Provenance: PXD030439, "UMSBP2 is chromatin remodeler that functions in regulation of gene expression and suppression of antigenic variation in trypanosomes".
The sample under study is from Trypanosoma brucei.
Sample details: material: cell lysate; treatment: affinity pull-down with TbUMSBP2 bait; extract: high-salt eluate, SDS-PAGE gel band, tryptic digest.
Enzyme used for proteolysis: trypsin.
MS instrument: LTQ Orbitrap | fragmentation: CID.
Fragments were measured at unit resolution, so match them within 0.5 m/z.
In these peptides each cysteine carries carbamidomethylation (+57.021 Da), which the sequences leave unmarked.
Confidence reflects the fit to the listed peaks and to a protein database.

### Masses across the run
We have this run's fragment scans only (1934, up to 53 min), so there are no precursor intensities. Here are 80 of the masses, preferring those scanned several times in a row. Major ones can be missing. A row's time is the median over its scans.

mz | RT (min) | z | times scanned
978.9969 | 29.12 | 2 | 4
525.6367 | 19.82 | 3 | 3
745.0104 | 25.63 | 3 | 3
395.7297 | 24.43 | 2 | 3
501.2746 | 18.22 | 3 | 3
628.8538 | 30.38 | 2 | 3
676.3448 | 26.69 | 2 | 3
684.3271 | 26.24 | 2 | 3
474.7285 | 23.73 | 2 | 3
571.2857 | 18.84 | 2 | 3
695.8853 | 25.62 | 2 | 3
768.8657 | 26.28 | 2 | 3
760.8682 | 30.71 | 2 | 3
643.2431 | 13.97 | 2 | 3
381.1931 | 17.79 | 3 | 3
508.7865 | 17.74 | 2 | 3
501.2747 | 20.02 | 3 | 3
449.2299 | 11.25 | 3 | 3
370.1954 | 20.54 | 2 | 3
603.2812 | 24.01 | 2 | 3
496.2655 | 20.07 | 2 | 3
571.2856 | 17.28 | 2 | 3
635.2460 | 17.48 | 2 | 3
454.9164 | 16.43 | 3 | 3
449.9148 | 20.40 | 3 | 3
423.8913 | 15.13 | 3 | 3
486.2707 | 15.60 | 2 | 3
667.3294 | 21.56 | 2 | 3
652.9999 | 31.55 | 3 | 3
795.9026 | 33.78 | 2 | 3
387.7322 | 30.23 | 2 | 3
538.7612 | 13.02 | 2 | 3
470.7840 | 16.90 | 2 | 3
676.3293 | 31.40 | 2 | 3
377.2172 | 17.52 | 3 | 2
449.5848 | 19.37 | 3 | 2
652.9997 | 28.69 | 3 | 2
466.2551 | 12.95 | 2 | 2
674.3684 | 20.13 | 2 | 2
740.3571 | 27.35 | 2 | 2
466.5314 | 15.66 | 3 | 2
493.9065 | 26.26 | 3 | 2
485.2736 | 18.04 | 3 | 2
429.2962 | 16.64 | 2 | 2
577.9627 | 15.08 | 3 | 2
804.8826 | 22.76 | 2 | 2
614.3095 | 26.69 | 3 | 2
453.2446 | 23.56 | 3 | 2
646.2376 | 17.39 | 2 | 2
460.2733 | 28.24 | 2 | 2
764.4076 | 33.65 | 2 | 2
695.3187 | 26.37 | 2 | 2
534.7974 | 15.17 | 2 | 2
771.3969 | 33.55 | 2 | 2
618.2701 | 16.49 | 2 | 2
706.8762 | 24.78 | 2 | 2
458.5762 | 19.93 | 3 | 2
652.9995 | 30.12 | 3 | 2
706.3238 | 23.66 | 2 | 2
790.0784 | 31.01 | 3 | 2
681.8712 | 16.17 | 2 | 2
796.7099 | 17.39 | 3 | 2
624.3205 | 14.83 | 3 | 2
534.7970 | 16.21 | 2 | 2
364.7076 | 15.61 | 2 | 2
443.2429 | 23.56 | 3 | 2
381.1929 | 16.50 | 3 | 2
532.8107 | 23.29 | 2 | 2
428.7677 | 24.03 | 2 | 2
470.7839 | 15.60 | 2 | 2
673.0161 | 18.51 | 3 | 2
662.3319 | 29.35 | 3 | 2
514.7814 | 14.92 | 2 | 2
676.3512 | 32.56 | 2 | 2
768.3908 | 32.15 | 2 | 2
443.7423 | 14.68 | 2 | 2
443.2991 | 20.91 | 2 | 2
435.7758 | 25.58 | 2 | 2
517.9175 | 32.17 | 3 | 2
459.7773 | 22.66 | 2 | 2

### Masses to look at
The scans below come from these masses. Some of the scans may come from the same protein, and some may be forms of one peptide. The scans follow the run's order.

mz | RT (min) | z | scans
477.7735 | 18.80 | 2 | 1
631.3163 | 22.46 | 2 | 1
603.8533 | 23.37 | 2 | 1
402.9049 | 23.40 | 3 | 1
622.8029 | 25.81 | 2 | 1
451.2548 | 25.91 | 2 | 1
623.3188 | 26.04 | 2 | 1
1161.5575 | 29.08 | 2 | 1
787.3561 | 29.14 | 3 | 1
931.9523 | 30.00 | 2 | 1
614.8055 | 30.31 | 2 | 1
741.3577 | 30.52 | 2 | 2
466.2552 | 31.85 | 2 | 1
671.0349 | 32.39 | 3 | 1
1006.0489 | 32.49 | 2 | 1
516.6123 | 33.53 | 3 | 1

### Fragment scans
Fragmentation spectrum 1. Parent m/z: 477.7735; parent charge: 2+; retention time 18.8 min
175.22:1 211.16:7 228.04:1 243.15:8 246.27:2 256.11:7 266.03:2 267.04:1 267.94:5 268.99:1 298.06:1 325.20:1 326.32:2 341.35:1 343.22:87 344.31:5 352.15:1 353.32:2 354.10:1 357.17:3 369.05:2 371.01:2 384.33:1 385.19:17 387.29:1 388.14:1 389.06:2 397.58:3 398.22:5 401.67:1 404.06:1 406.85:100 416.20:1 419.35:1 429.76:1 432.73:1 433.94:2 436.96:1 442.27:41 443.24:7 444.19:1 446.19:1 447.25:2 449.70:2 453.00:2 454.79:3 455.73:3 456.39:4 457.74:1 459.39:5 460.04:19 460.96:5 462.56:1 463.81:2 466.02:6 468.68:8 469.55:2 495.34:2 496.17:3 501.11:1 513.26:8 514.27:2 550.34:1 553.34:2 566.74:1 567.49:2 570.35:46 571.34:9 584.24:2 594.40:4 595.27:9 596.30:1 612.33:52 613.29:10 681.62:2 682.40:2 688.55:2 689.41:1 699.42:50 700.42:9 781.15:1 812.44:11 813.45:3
Fragment assignments: 256.11 [b3], 343.22 [y3], 357.17 [a4], 385.19 [b4], 406.85 [y7^2], 442.27 [y4], 443.24 [y4 iso1], 468.68 [prec-H2O^2], 495.34 [b5-H2O], 496.17 [b5-NH3], 513.26 [b5], 514.27 [b5 iso1], 570.35 [y5], 571.34 [y5 iso1], 594.40 [b6-H2O], 595.27 [b6-NH3], 596.30 [b6-NH3 iso1], 612.33 [b6], 613.29 [b6 iso1], 682.40 [y6-NH3], 699.42 [y6], 700.42 [y6 iso1], 812.44 [y7], 813.45 [y7 iso1]
Best candidate: AAIEQVPAR
Posterior probability: 0.99
Protein: Flagellar attachment zone protein 1 conserved domain-containing protein (Tb09.160.1160, Q38FS0)

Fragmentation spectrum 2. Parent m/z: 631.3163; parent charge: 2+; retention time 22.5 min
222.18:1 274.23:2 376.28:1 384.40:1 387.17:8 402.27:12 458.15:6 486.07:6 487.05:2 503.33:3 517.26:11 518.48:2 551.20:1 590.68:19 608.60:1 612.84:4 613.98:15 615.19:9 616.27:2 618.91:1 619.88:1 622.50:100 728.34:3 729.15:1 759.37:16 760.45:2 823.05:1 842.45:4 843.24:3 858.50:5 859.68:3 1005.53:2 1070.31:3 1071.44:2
Fragment assignments: 274.23 [y2], 387.17 [b3-NH3], 402.27 [y3], 517.26 [y4], 622.50 [prec-H2O^2], 728.34 [b6-NH3], 729.15 [b6-NH3 iso1], 759.37 [y6], 760.45 [y6 iso1], 842.45 [b7-H2O], 858.50 [y7], 859.68 [y7 iso1]
Best candidate: QQM(+15.99)VELDQVR
Posterior probability: 0.99
Protein: Flagellar attachment zone protein 1 conserved domain-containing protein (Tb09.160.1160, Q38FS0)

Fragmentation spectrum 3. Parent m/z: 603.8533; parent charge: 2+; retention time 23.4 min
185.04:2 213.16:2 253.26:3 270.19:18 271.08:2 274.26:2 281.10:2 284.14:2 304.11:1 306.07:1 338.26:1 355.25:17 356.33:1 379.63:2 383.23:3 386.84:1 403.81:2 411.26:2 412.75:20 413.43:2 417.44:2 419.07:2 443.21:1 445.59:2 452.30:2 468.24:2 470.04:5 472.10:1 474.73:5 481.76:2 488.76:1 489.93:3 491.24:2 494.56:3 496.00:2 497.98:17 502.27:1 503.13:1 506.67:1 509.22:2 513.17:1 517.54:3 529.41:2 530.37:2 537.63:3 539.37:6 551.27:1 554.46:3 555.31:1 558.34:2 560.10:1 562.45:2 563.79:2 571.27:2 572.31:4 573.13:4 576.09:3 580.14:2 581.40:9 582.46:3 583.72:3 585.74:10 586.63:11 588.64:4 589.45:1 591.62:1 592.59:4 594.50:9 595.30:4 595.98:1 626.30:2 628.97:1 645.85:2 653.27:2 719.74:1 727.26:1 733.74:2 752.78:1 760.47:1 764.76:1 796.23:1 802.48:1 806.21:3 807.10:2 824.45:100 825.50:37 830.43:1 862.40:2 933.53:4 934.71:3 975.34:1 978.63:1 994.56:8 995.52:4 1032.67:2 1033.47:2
Fragment assignments: 213.16 [b2], 270.19 [b3], 355.25 [a4], 383.23 [b4], 411.26 [y3], 412.75 [y7^2], 497.98 [y9^2], 539.37 [y4], 554.46 [y10^2], 581.40 [b6], 582.46 [b6 iso1], 824.45 [y7], 825.50 [y7 iso1], 933.53 [b9], 934.71 [b9 iso1], 994.56 [y9], 995.52 [y9 iso1]
Best candidate: VIGLPTSQHVR
Posterior probability: 0.99
Protein: Flagellar attachment zone protein 1 conserved domain-containing protein (Tb09.160.1160, Q38FS0)

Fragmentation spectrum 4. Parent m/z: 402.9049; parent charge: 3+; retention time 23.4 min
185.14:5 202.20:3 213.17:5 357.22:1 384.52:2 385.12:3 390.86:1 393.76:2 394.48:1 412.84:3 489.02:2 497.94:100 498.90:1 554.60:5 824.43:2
Same neutral mass as scan 3, at another charge and at about the same time. The peaks in common include scan 3's b2, y7, y7^2, y9^2 and y10^2.
Fragment assignments: 185.14 [a2], 213.17 [b2], 412.84 [y7^2], 489.02 [y9-H2O^2], 497.94 [y9^2], 554.60 [y10^2], 824.43 [y7]
Best candidate: VIGLPTSQHVR
Posterior probability: 0.90
Protein: Flagellar attachment zone protein 1 conserved domain-containing protein (Tb09.160.1160, Q38FS0)

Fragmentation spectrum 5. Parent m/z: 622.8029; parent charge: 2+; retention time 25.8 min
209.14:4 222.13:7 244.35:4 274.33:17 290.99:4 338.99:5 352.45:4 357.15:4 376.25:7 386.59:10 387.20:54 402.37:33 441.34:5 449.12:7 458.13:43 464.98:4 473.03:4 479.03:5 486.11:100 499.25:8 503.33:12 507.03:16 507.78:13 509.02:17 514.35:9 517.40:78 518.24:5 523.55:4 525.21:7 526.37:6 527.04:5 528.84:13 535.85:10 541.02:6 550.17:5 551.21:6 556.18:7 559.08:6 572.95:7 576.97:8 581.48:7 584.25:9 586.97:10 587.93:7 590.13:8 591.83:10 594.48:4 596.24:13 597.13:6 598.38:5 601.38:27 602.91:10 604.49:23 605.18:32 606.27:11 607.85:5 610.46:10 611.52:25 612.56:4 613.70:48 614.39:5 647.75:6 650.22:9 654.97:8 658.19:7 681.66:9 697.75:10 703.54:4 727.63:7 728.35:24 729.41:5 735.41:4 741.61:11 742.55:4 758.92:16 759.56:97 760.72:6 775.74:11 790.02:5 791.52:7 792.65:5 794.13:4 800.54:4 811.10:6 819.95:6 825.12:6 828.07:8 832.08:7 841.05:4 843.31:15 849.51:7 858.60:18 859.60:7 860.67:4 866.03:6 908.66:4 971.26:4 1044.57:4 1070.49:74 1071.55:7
Against scan 2, this peptide measures about 17.03 Da lighter. The peaks in common include scan 2's y2, y3, y4, y6 and y7.
Fragment assignments: 222.13 [b2-H2O], 274.33 [y2], 387.20 [b3], 402.37 [y3], 486.11 [b4], 499.25 [y4-H2O], 503.33 [y8^2], 517.40 [y4], 518.24 [y4 iso1], 613.70 [prec-H2O^2], 728.35 [b6], 729.41 [b6 iso1], 759.56 [y6], 760.72 [y6 iso1], 843.31 [b7], 858.60 [y7], 859.60 [y7 iso1], 1070.49 [b9], 1071.55 [b9 iso1]
Best candidate: (-17.03)-QQM(+15.99)VELDQVR
Posterior probability: 0.99
Protein: Flagellar attachment zone protein 1 conserved domain-containing protein (Tb09.160.1160, Q38FS0)

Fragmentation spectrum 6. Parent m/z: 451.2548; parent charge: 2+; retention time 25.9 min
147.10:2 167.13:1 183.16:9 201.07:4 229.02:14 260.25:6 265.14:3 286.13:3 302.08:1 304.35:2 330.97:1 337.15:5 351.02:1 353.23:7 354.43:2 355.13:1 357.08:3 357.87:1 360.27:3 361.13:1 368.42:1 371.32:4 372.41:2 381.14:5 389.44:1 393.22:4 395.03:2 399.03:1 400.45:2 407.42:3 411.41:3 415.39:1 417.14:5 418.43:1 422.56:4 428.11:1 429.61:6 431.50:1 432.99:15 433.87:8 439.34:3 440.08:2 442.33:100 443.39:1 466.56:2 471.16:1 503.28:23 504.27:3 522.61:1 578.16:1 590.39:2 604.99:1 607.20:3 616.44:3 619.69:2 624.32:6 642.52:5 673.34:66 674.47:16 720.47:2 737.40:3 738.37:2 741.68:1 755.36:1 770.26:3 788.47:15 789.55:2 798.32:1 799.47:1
Fragment assignments: 201.07 [a2], 229.02 [b2], 260.25 [y2], 286.13 [b3], 442.33 [prec-H2O^2], 503.28 [y4], 504.27 [y4 iso1], 616.44 [y5], 624.32 [b6-H2O], 673.34 [y6], 674.47 [y6 iso1], 737.40 [b7-H2O], 788.47 [y7], 789.55 [y7 iso1]
Best candidate: LDGLNELK
Posterior probability: 0.99
Protein: Flagellar attachment zone protein 1 conserved domain-containing protein (Tb09.160.1160, Q38FS0)

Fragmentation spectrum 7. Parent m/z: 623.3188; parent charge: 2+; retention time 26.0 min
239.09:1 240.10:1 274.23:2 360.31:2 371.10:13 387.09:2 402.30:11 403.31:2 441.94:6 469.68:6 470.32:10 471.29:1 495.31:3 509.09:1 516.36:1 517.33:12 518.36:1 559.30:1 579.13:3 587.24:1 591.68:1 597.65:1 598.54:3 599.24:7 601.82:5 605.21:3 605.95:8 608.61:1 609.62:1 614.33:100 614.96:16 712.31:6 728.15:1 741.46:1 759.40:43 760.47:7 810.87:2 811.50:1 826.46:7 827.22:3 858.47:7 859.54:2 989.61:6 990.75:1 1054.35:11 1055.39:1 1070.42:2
Compared with scan 2, this peptide measures about 15.99 Da lighter. Recurring here: that scan's y2, y3, y4, y6 and y7.
Fragment assignments: 274.23 [y2], 371.10 [b3-NH3], 402.30 [y3], 403.31 [y3 iso1], 470.32 [b4-NH3], 471.29 [b4-NH3 iso1], 495.31 [y8^2], 517.33 [y4], 518.36 [y4 iso1], 599.24 [b5-NH3], 614.33 [prec-H2O^2], 712.31 [b6-NH3], 759.40 [y6], 760.47 [y6 iso1], 826.46 [b7-H2O], 858.47 [y7], 859.54 [y7 iso1], 989.61 [y8], 990.75 [y8 iso1]
Best candidate: QQMVELDQVR
Posterior probability: 0.99
Protein: Flagellar attachment zone protein 1 conserved domain-containing protein (Tb09.160.1160, Q38FS0)

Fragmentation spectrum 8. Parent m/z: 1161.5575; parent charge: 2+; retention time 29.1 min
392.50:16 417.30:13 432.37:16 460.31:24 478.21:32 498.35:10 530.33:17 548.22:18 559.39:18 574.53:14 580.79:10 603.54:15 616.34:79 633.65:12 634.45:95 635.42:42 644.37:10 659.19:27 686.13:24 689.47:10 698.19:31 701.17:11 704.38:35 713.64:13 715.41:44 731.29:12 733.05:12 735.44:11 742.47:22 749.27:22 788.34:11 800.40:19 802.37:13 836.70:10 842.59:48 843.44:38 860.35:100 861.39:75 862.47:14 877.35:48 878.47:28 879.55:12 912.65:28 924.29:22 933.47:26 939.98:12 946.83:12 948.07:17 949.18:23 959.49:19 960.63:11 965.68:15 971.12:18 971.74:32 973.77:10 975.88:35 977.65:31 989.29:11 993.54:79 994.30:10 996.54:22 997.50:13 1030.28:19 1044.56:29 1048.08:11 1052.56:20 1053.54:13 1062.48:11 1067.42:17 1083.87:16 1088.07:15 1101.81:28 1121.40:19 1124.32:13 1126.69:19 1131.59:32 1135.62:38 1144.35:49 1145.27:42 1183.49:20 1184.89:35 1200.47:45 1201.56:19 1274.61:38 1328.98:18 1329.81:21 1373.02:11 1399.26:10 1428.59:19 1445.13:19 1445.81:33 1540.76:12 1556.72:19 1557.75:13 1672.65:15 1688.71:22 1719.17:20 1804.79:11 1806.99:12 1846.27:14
Fragment assignments: 478.21 [y4], 634.45 [y5], 635.42 [y5 iso1], 704.38 [a6], 715.41 [b6-NH3], 731.29 [y6-H2O], 749.27 [y6], 860.35 [b7], 877.35 [y14^2], 993.54 [y8], 1200.47 [b10], 1201.56 [b10 iso1], 1329.81 [b11], 1556.72 [b13-NH3], 1557.75 [b13-NH3 iso1], 1688.71 [b14]
Best candidate: ALQQQYQQLVEDEDRSSER
Posterior probability: 0.99
Protein: Flagellar attachment zone protein 1 conserved domain-containing protein (Tb09.160.1160, Q38FS0)

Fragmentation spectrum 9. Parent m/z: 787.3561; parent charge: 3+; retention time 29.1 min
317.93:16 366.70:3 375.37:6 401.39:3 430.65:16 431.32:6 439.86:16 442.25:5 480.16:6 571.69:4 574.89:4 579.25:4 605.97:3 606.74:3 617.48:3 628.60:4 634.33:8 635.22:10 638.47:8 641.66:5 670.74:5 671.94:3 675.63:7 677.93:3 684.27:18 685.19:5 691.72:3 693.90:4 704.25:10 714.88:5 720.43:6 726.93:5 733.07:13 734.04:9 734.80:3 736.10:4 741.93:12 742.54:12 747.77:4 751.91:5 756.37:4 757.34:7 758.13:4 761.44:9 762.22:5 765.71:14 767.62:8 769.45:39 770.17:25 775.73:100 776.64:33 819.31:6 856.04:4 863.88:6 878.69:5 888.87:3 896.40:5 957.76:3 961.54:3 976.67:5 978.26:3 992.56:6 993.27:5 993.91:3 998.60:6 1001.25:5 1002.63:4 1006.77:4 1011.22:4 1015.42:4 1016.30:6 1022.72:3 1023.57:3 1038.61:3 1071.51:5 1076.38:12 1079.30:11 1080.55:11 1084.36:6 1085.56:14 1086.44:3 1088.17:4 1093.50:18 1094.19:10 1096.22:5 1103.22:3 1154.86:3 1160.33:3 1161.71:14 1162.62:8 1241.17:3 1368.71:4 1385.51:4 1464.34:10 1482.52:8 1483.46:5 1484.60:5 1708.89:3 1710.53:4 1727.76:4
Fragment assignments: 317.93 [y5^2], 430.65 [b7^2 or y7-H2O^2], 439.86 [y7^2], 634.33 [y5], 684.27 [b11^2], 733.07 [b12-H2O^2], 741.93 [b12^2 or y12-H2O^2], 863.88 [b14^2], 896.40 [y14^2], 1093.50 [b18^2], 1160.33 [y9]
Best candidate: ALQQQYQQLVEDEDRSSER with a calcium ion in place of two protons (+37.947 Da) (unlocalised)
Posterior probability: 0.40
Other candidates: something unlisted [0.60]
Protein: Flagellar attachment zone protein 1 conserved domain-containing protein (Tb09.160.1160, Q38FS0), if the peptide is right

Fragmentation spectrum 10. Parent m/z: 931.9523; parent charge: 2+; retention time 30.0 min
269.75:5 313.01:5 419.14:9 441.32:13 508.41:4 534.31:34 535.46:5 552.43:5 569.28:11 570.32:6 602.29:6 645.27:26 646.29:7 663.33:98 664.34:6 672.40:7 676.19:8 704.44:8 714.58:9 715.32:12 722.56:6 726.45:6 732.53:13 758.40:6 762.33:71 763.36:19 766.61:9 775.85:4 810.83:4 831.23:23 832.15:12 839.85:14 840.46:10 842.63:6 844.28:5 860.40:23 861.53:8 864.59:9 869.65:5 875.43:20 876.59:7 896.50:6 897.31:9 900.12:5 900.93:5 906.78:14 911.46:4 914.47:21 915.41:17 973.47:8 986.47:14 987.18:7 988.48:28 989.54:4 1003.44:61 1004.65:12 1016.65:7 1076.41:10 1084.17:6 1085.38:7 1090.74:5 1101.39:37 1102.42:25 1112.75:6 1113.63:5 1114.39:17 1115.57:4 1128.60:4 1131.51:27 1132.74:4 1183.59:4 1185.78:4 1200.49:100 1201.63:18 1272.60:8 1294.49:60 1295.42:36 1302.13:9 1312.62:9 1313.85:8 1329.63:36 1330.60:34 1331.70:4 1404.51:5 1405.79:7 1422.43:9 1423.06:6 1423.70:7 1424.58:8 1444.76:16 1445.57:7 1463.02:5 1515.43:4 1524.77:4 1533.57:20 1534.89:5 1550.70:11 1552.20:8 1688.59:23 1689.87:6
Relative to scan 8, this peptide measures about 459.21 Da lighter. Recurring here: that scan's b7, b10, b11 and b14. Moved by the same mass: that scan's y8 to 534.31 (y4 here).
Fragment assignments: 313.01 [b3], 419.14 [y3], 441.32 [b4], 534.31 [y4], 535.46 [y4 iso1], 552.43 [b5-NH3], 569.28 [b5], 645.27 [y5-H2O], 663.33 [y5], 664.34 [y5 iso1], 704.44 [a6], 715.32 [b6-NH3], 732.53 [b6], 762.33 [y6], 763.36 [y6 iso1], 775.85 [y12^2], 839.85 [y13^2], 860.40 [b7], 861.53 [b7 iso1], 875.43 [y7], 876.59 [y7 iso1], 896.50 [y14^2], 986.47 [y8-NH3], 988.48 [b8], 989.54 [b8 iso1], 1003.44 [y8], 1101.39 [b9], 1102.42 [b9 iso1], 1114.39 [y9-NH3], 1115.57 [y9-NH3 iso1], 1131.51 [y9], 1183.59 [b10-NH3], 1200.49 [b10], 1201.63 [b10 iso1], 1294.49 [y10], 1295.42 [y10 iso1], 1312.62 [b11-NH3], 1329.63 [b11], 1330.60 [b11 iso1], 1404.51 [y11-H2O], 1422.43 [y11], 1444.76 [b12], 1445.57 [b12 iso1], 1533.57 [y12-NH3], 1550.70 [y12], 1688.59 [b14]
Best candidate: ALQQQYQQLVEDEDR
Posterior probability: 0.99
Protein: Flagellar attachment zone protein 1 conserved domain-containing protein (Tb09.160.1160, Q38FS0)

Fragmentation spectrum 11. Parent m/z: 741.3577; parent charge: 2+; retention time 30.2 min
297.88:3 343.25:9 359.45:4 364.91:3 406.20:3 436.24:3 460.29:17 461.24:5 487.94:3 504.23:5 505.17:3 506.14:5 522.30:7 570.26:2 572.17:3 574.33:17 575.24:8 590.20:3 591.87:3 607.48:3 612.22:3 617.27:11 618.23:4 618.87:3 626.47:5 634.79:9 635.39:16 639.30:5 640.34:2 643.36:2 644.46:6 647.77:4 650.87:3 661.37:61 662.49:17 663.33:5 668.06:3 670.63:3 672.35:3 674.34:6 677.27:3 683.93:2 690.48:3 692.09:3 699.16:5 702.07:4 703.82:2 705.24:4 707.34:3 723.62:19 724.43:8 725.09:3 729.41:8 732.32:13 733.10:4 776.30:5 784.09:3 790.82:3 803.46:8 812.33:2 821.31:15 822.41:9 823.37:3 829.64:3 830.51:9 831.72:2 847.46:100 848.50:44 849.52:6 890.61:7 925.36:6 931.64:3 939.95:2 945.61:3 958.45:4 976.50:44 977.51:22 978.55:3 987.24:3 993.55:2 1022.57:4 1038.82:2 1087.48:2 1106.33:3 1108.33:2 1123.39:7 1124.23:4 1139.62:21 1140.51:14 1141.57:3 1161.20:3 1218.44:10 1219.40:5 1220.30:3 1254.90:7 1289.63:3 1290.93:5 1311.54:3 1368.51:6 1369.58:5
Fragment assignments: 343.25 [b4], 460.29 [y4], 461.24 [y4 iso1], 506.14 [b5], 574.33 [y5], 575.24 [y5 iso1], 617.27 [b6-H2O], 618.23 [b6-H2O iso1], 635.39 [b6], 643.36 [y6-H2O], 661.37 [y6], 662.49 [y6 iso1], 732.32 [prec-H2O^2], 803.46 [b7-H2O], 821.31 [b7], 822.41 [b7 iso1], 830.51 [y7-NH3], 847.46 [y7], 848.50 [y7 iso1], 958.45 [y8-H2O], 976.50 [y8], 977.51 [y8 iso1], 1022.57 [b9], 1123.39 [b10], 1124.23 [b10 iso1], 1139.62 [y9], 1140.51 [y9 iso1], 1218.44 [b11-H2O], 1219.40 [b11-H2O iso1], 1289.63 [b12-H2O], 1311.54 [y11]
Best candidate: IGGDYEWSNTLAR
Posterior probability: 0.99
Protein: Flagellar attachment zone protein 1 conserved domain-containing protein (Tb09.160.1160, Q38FS0)

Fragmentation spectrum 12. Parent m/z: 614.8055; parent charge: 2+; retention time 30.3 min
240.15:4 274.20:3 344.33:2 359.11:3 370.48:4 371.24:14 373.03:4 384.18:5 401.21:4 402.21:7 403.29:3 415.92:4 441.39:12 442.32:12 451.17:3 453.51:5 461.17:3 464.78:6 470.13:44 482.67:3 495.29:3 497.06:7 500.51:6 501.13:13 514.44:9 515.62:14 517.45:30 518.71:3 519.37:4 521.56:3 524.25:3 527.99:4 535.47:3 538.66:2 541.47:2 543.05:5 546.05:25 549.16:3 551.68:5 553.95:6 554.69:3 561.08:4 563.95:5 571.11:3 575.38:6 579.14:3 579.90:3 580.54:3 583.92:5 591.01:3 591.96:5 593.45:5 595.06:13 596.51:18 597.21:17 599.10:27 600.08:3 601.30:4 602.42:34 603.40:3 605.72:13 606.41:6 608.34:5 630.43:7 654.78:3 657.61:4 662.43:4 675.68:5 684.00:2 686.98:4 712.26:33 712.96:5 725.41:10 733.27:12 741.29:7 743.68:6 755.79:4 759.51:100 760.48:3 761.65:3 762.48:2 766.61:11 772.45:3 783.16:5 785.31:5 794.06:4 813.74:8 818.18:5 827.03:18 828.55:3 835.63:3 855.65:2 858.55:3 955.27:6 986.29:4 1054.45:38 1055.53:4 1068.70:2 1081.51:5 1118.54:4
Relative to scan 5, this peptide measures about 15.99 Da lighter. Recurring here: that scan's y2, y3, y4 and y6. Moved by the same mass: that scan's b3 to 371.24, b4 to 470.13, b6 to 712.26, b9 to 1054.45.
Fragment assignments: 240.15 [b2], 274.20 [y2], 371.24 [b3], 402.21 [y3], 470.13 [b4], 517.45 [y4], 599.10 [b5], 600.08 [b5 iso1], 605.72 [prec-H2O^2], 712.26 [b6], 759.51 [y6], 760.48 [y6 iso1], 955.27 [b8], 1054.45 [b9], 1055.53 [b9 iso1]
Best candidate: (-17.03)-QQMVELDQVR
Posterior probability: 0.99
Protein: Flagellar attachment zone protein 1 conserved domain-containing protein (Tb09.160.1160, Q38FS0)

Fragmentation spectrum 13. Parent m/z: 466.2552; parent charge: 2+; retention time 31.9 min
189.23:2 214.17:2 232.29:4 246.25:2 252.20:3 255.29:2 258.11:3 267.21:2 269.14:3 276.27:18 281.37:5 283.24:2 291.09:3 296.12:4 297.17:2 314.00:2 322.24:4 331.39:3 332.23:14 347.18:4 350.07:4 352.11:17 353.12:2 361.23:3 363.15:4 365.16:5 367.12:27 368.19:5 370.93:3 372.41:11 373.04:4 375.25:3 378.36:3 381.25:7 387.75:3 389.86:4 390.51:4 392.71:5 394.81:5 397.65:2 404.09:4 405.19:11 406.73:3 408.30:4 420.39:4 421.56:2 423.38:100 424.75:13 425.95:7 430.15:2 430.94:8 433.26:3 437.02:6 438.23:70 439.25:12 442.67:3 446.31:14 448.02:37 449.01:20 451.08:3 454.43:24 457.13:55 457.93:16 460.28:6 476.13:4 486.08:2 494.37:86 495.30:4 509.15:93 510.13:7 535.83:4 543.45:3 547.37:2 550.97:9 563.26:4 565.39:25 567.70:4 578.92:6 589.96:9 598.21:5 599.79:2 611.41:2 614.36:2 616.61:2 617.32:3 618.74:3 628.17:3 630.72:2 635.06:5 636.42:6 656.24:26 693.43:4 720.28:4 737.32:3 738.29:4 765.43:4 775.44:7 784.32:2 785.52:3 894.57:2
Fragment assignments: 276.27 [y2], 296.12 [b3], 367.12 [b4], 368.19 [b4 iso1], 405.19 [y3-H2O], 423.38 [y3], 438.23 [b5], 439.25 [b5 iso1], 457.13 [prec-H2O^2], 494.37 [y4], 495.30 [y4 iso1], 509.15 [b6], 510.13 [b6 iso1], 547.37 [y5-H2O], 565.39 [y5], 636.42 [y6], 656.24 [b7]
Best candidate: (-17.03)-QAIAAAFTR
Posterior probability: 0.99
Protein: Flagellar attachment zone protein 1 conserved domain-containing protein (Tb09.160.1160, Q38FS0)

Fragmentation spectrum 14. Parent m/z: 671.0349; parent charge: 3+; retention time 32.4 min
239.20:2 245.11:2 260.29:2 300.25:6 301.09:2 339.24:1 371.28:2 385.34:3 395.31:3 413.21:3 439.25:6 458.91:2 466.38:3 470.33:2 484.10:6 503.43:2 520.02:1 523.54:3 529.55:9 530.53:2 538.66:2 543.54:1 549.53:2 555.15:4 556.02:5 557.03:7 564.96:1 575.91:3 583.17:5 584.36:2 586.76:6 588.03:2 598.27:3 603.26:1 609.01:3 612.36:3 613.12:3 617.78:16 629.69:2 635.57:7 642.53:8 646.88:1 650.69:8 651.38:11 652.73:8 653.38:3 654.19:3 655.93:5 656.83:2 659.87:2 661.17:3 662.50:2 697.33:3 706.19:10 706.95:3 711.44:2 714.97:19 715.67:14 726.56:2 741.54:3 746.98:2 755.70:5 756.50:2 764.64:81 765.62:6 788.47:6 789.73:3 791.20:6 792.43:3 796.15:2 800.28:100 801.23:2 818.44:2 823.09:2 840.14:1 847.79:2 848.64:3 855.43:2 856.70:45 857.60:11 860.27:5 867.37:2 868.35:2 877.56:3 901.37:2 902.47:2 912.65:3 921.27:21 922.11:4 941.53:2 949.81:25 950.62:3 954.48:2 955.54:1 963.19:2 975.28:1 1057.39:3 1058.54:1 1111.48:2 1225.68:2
Fragment assignments: 300.25 [b3], 413.21 [b4], 484.10 [b5], 529.55 [y9^2], 583.17 [b6], 584.36 [b6 iso1], 586.76 [y10^2], 598.27 [y5-H2O], 612.36 [b11^2], 706.19 [y12-H2O^2 or y12-NH3^2], 714.97 [y12^2], 764.64 [y13^2], 788.47 [y7], 800.28 [y14^2], 856.70 [y15^2], 901.37 [y8], 921.27 [y16^2], 949.81 [y17^2], 954.48 [b9], 955.54 [b9 iso1]
Best candidate: LGELAVQQDRLDGLNELK
Posterior probability: 0.99
Protein: Flagellar attachment zone protein 1 conserved domain-containing protein (Tb09.160.1160, Q38FS0)

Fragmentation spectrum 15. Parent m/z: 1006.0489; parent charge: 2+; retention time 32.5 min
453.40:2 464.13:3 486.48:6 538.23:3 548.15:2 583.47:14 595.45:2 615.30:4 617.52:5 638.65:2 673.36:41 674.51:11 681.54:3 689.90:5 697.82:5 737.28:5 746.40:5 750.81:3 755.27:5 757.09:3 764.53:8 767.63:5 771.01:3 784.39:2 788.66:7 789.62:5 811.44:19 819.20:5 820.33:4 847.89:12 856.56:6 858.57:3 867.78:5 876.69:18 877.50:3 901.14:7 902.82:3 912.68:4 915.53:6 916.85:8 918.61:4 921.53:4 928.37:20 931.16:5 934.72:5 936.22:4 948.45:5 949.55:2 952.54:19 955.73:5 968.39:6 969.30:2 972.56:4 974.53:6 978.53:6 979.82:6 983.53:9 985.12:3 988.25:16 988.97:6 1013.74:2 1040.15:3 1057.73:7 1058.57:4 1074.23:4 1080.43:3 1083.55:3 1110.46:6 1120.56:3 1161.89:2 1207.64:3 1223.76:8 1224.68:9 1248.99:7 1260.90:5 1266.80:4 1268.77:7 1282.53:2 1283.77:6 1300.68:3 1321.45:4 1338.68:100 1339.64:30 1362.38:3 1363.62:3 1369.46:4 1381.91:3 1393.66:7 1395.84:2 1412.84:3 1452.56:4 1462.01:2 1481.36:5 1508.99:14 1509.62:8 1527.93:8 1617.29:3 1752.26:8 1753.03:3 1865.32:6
Relative to scan 6, the neutral mass is about 1109.59 Da heavier. Shared peaks include that scan's y6 and y7. Shifted by that mass: that scan's b2 to 1338.68 (b12 here), b3 to 1395.84 (b13 here).
Fragment assignments: 583.47 [b6], 673.36 [y6], 674.51 [y6 iso1], 788.66 [y7], 811.44 [a8], 847.89 [y15-H2O^2], 876.69 [b16^2], 1057.73 [y9], 1058.57 [y9 iso1], 1223.76 [b11], 1283.77 [y11-NH3], 1300.68 [y11], 1338.68 [b12], 1339.64 [b12 iso1], 1395.84 [b13], 1508.99 [b14], 1527.93 [y13], 1752.26 [b16]
Best candidate: LGELAVQQDRLDGLNELK
Posterior probability: 0.99
Protein: Flagellar attachment zone protein 1 conserved domain-containing protein (Tb09.160.1160, Q38FS0)

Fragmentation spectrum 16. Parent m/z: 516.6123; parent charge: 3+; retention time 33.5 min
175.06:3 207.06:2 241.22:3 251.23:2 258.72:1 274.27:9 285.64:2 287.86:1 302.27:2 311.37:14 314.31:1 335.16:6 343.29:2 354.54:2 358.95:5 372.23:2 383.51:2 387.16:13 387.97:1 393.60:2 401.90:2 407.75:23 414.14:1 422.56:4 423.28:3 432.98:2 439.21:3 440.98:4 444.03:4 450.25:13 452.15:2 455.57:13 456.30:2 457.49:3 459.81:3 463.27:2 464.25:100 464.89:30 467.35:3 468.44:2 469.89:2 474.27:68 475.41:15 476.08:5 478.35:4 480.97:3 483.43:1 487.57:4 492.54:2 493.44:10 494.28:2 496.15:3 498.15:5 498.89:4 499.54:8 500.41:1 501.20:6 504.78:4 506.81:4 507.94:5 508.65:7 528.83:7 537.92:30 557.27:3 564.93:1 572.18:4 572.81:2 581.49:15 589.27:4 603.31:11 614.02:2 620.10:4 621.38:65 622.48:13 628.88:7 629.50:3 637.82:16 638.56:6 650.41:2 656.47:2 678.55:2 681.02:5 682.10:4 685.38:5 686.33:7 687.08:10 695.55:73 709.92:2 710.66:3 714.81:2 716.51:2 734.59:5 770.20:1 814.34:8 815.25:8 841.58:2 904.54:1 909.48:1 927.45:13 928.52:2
Fragment assignments: 175.06 [y1], 274.27 [y2], 311.37 [y5^2], 343.29 [b7^2], 387.16 [y3], 387.97 [y3 iso1], 407.75 [b8^2], 464.25 [b9^2 or y12^3], 474.27 [y4], 475.41 [y4 iso1], 537.92 [b10^2], 581.49 [b11^2], 603.31 [y5-H2O], 621.38 [y5], 622.48 [y5 iso1], 637.82 [b12^2], 685.38 [b7], 695.55 [y12^2], 734.59 [y6], 814.34 [b8], 927.45 [b9], 928.52 [b9 iso1]
Best candidate: SAGRPSEELFSLVR
Posterior probability: 0.99
Protein: Flagellar attachment zone protein 1 conserved domain-containing protein (Tb09.160.1160, Q38FS0)

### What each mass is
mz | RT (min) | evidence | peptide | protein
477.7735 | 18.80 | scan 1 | AAIEQVPAR | Flagellar attachment zone protein 1 conserved domain-containing protein (Q38FS0)
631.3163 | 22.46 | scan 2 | QQM(+15.99)VELDQVR | Flagellar attachment zone protein 1 conserved domain-containing protein (Q38FS0)
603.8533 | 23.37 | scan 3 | VIGLPTSQHVR | Flagellar attachment zone protein 1 conserved domain-containing protein (Q38FS0)
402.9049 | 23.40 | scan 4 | VIGLPTSQHVR | Flagellar attachment zone protein 1 conserved domain-containing protein (Q38FS0)
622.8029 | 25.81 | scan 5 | (-17.03)-QQM(+15.99)VELDQVR | Flagellar attachment zone protein 1 conserved domain-containing protein (Q38FS0)
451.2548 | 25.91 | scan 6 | LDGLNELK | Flagellar attachment zone protein 1 conserved domain-containing protein (Q38FS0)
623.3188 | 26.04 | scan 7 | QQMVELDQVR | Flagellar attachment zone protein 1 conserved domain-containing protein (Q38FS0)
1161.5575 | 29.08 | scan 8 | ALQQQYQQLVEDEDRSSER | Flagellar attachment zone protein 1 conserved domain-containing protein (Q38FS0)
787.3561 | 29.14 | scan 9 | ALQQQYQQLVEDEDRSSER, carrying a calcium ion in place of two protons (+37.947 Da) at an undetermined site (only a guess) | Flagellar attachment zone protein 1 conserved domain-containing protein (Q38FS0), if the peptide is right
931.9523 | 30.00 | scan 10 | ALQQQYQQLVEDEDR | Flagellar attachment zone protein 1 conserved domain-containing protein (Q38FS0)
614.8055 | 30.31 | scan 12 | (-17.03)-QQMVELDQVR | Flagellar attachment zone protein 1 conserved domain-containing protein (Q38FS0)
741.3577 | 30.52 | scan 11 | IGGDYEWSNTLAR | Flagellar attachment zone protein 1 conserved domain-containing protein (Q38FS0)
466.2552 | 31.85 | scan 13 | (-17.03)-QAIAAAFTR | Flagellar attachment zone protein 1 conserved domain-containing protein (Q38FS0)
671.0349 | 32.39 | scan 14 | LGELAVQQDRLDGLNELK | Flagellar attachment zone protein 1 conserved domain-containing protein (Q38FS0)
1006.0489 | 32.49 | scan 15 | LGELAVQQDRLDGLNELK | Flagellar attachment zone protein 1 conserved domain-containing protein (Q38FS0)
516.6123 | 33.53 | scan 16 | SAGRPSEELFSLVR | Flagellar attachment zone protein 1 conserved domain-containing protein (Q38FS0)

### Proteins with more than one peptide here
- Scans 1, 2, 3, 4, 5, 6, 7, 8, 10, 11, 12, 13, 14, 15 and 16: 10 peptides of Flagellar attachment zone protein 1 conserved domain-containing protein (Tb09.160.1160, Q38FS0). These scans cover residues 19-42, 63-99, 111-138 and 145-158 of its 757 residues. Scan 9 may belong here too.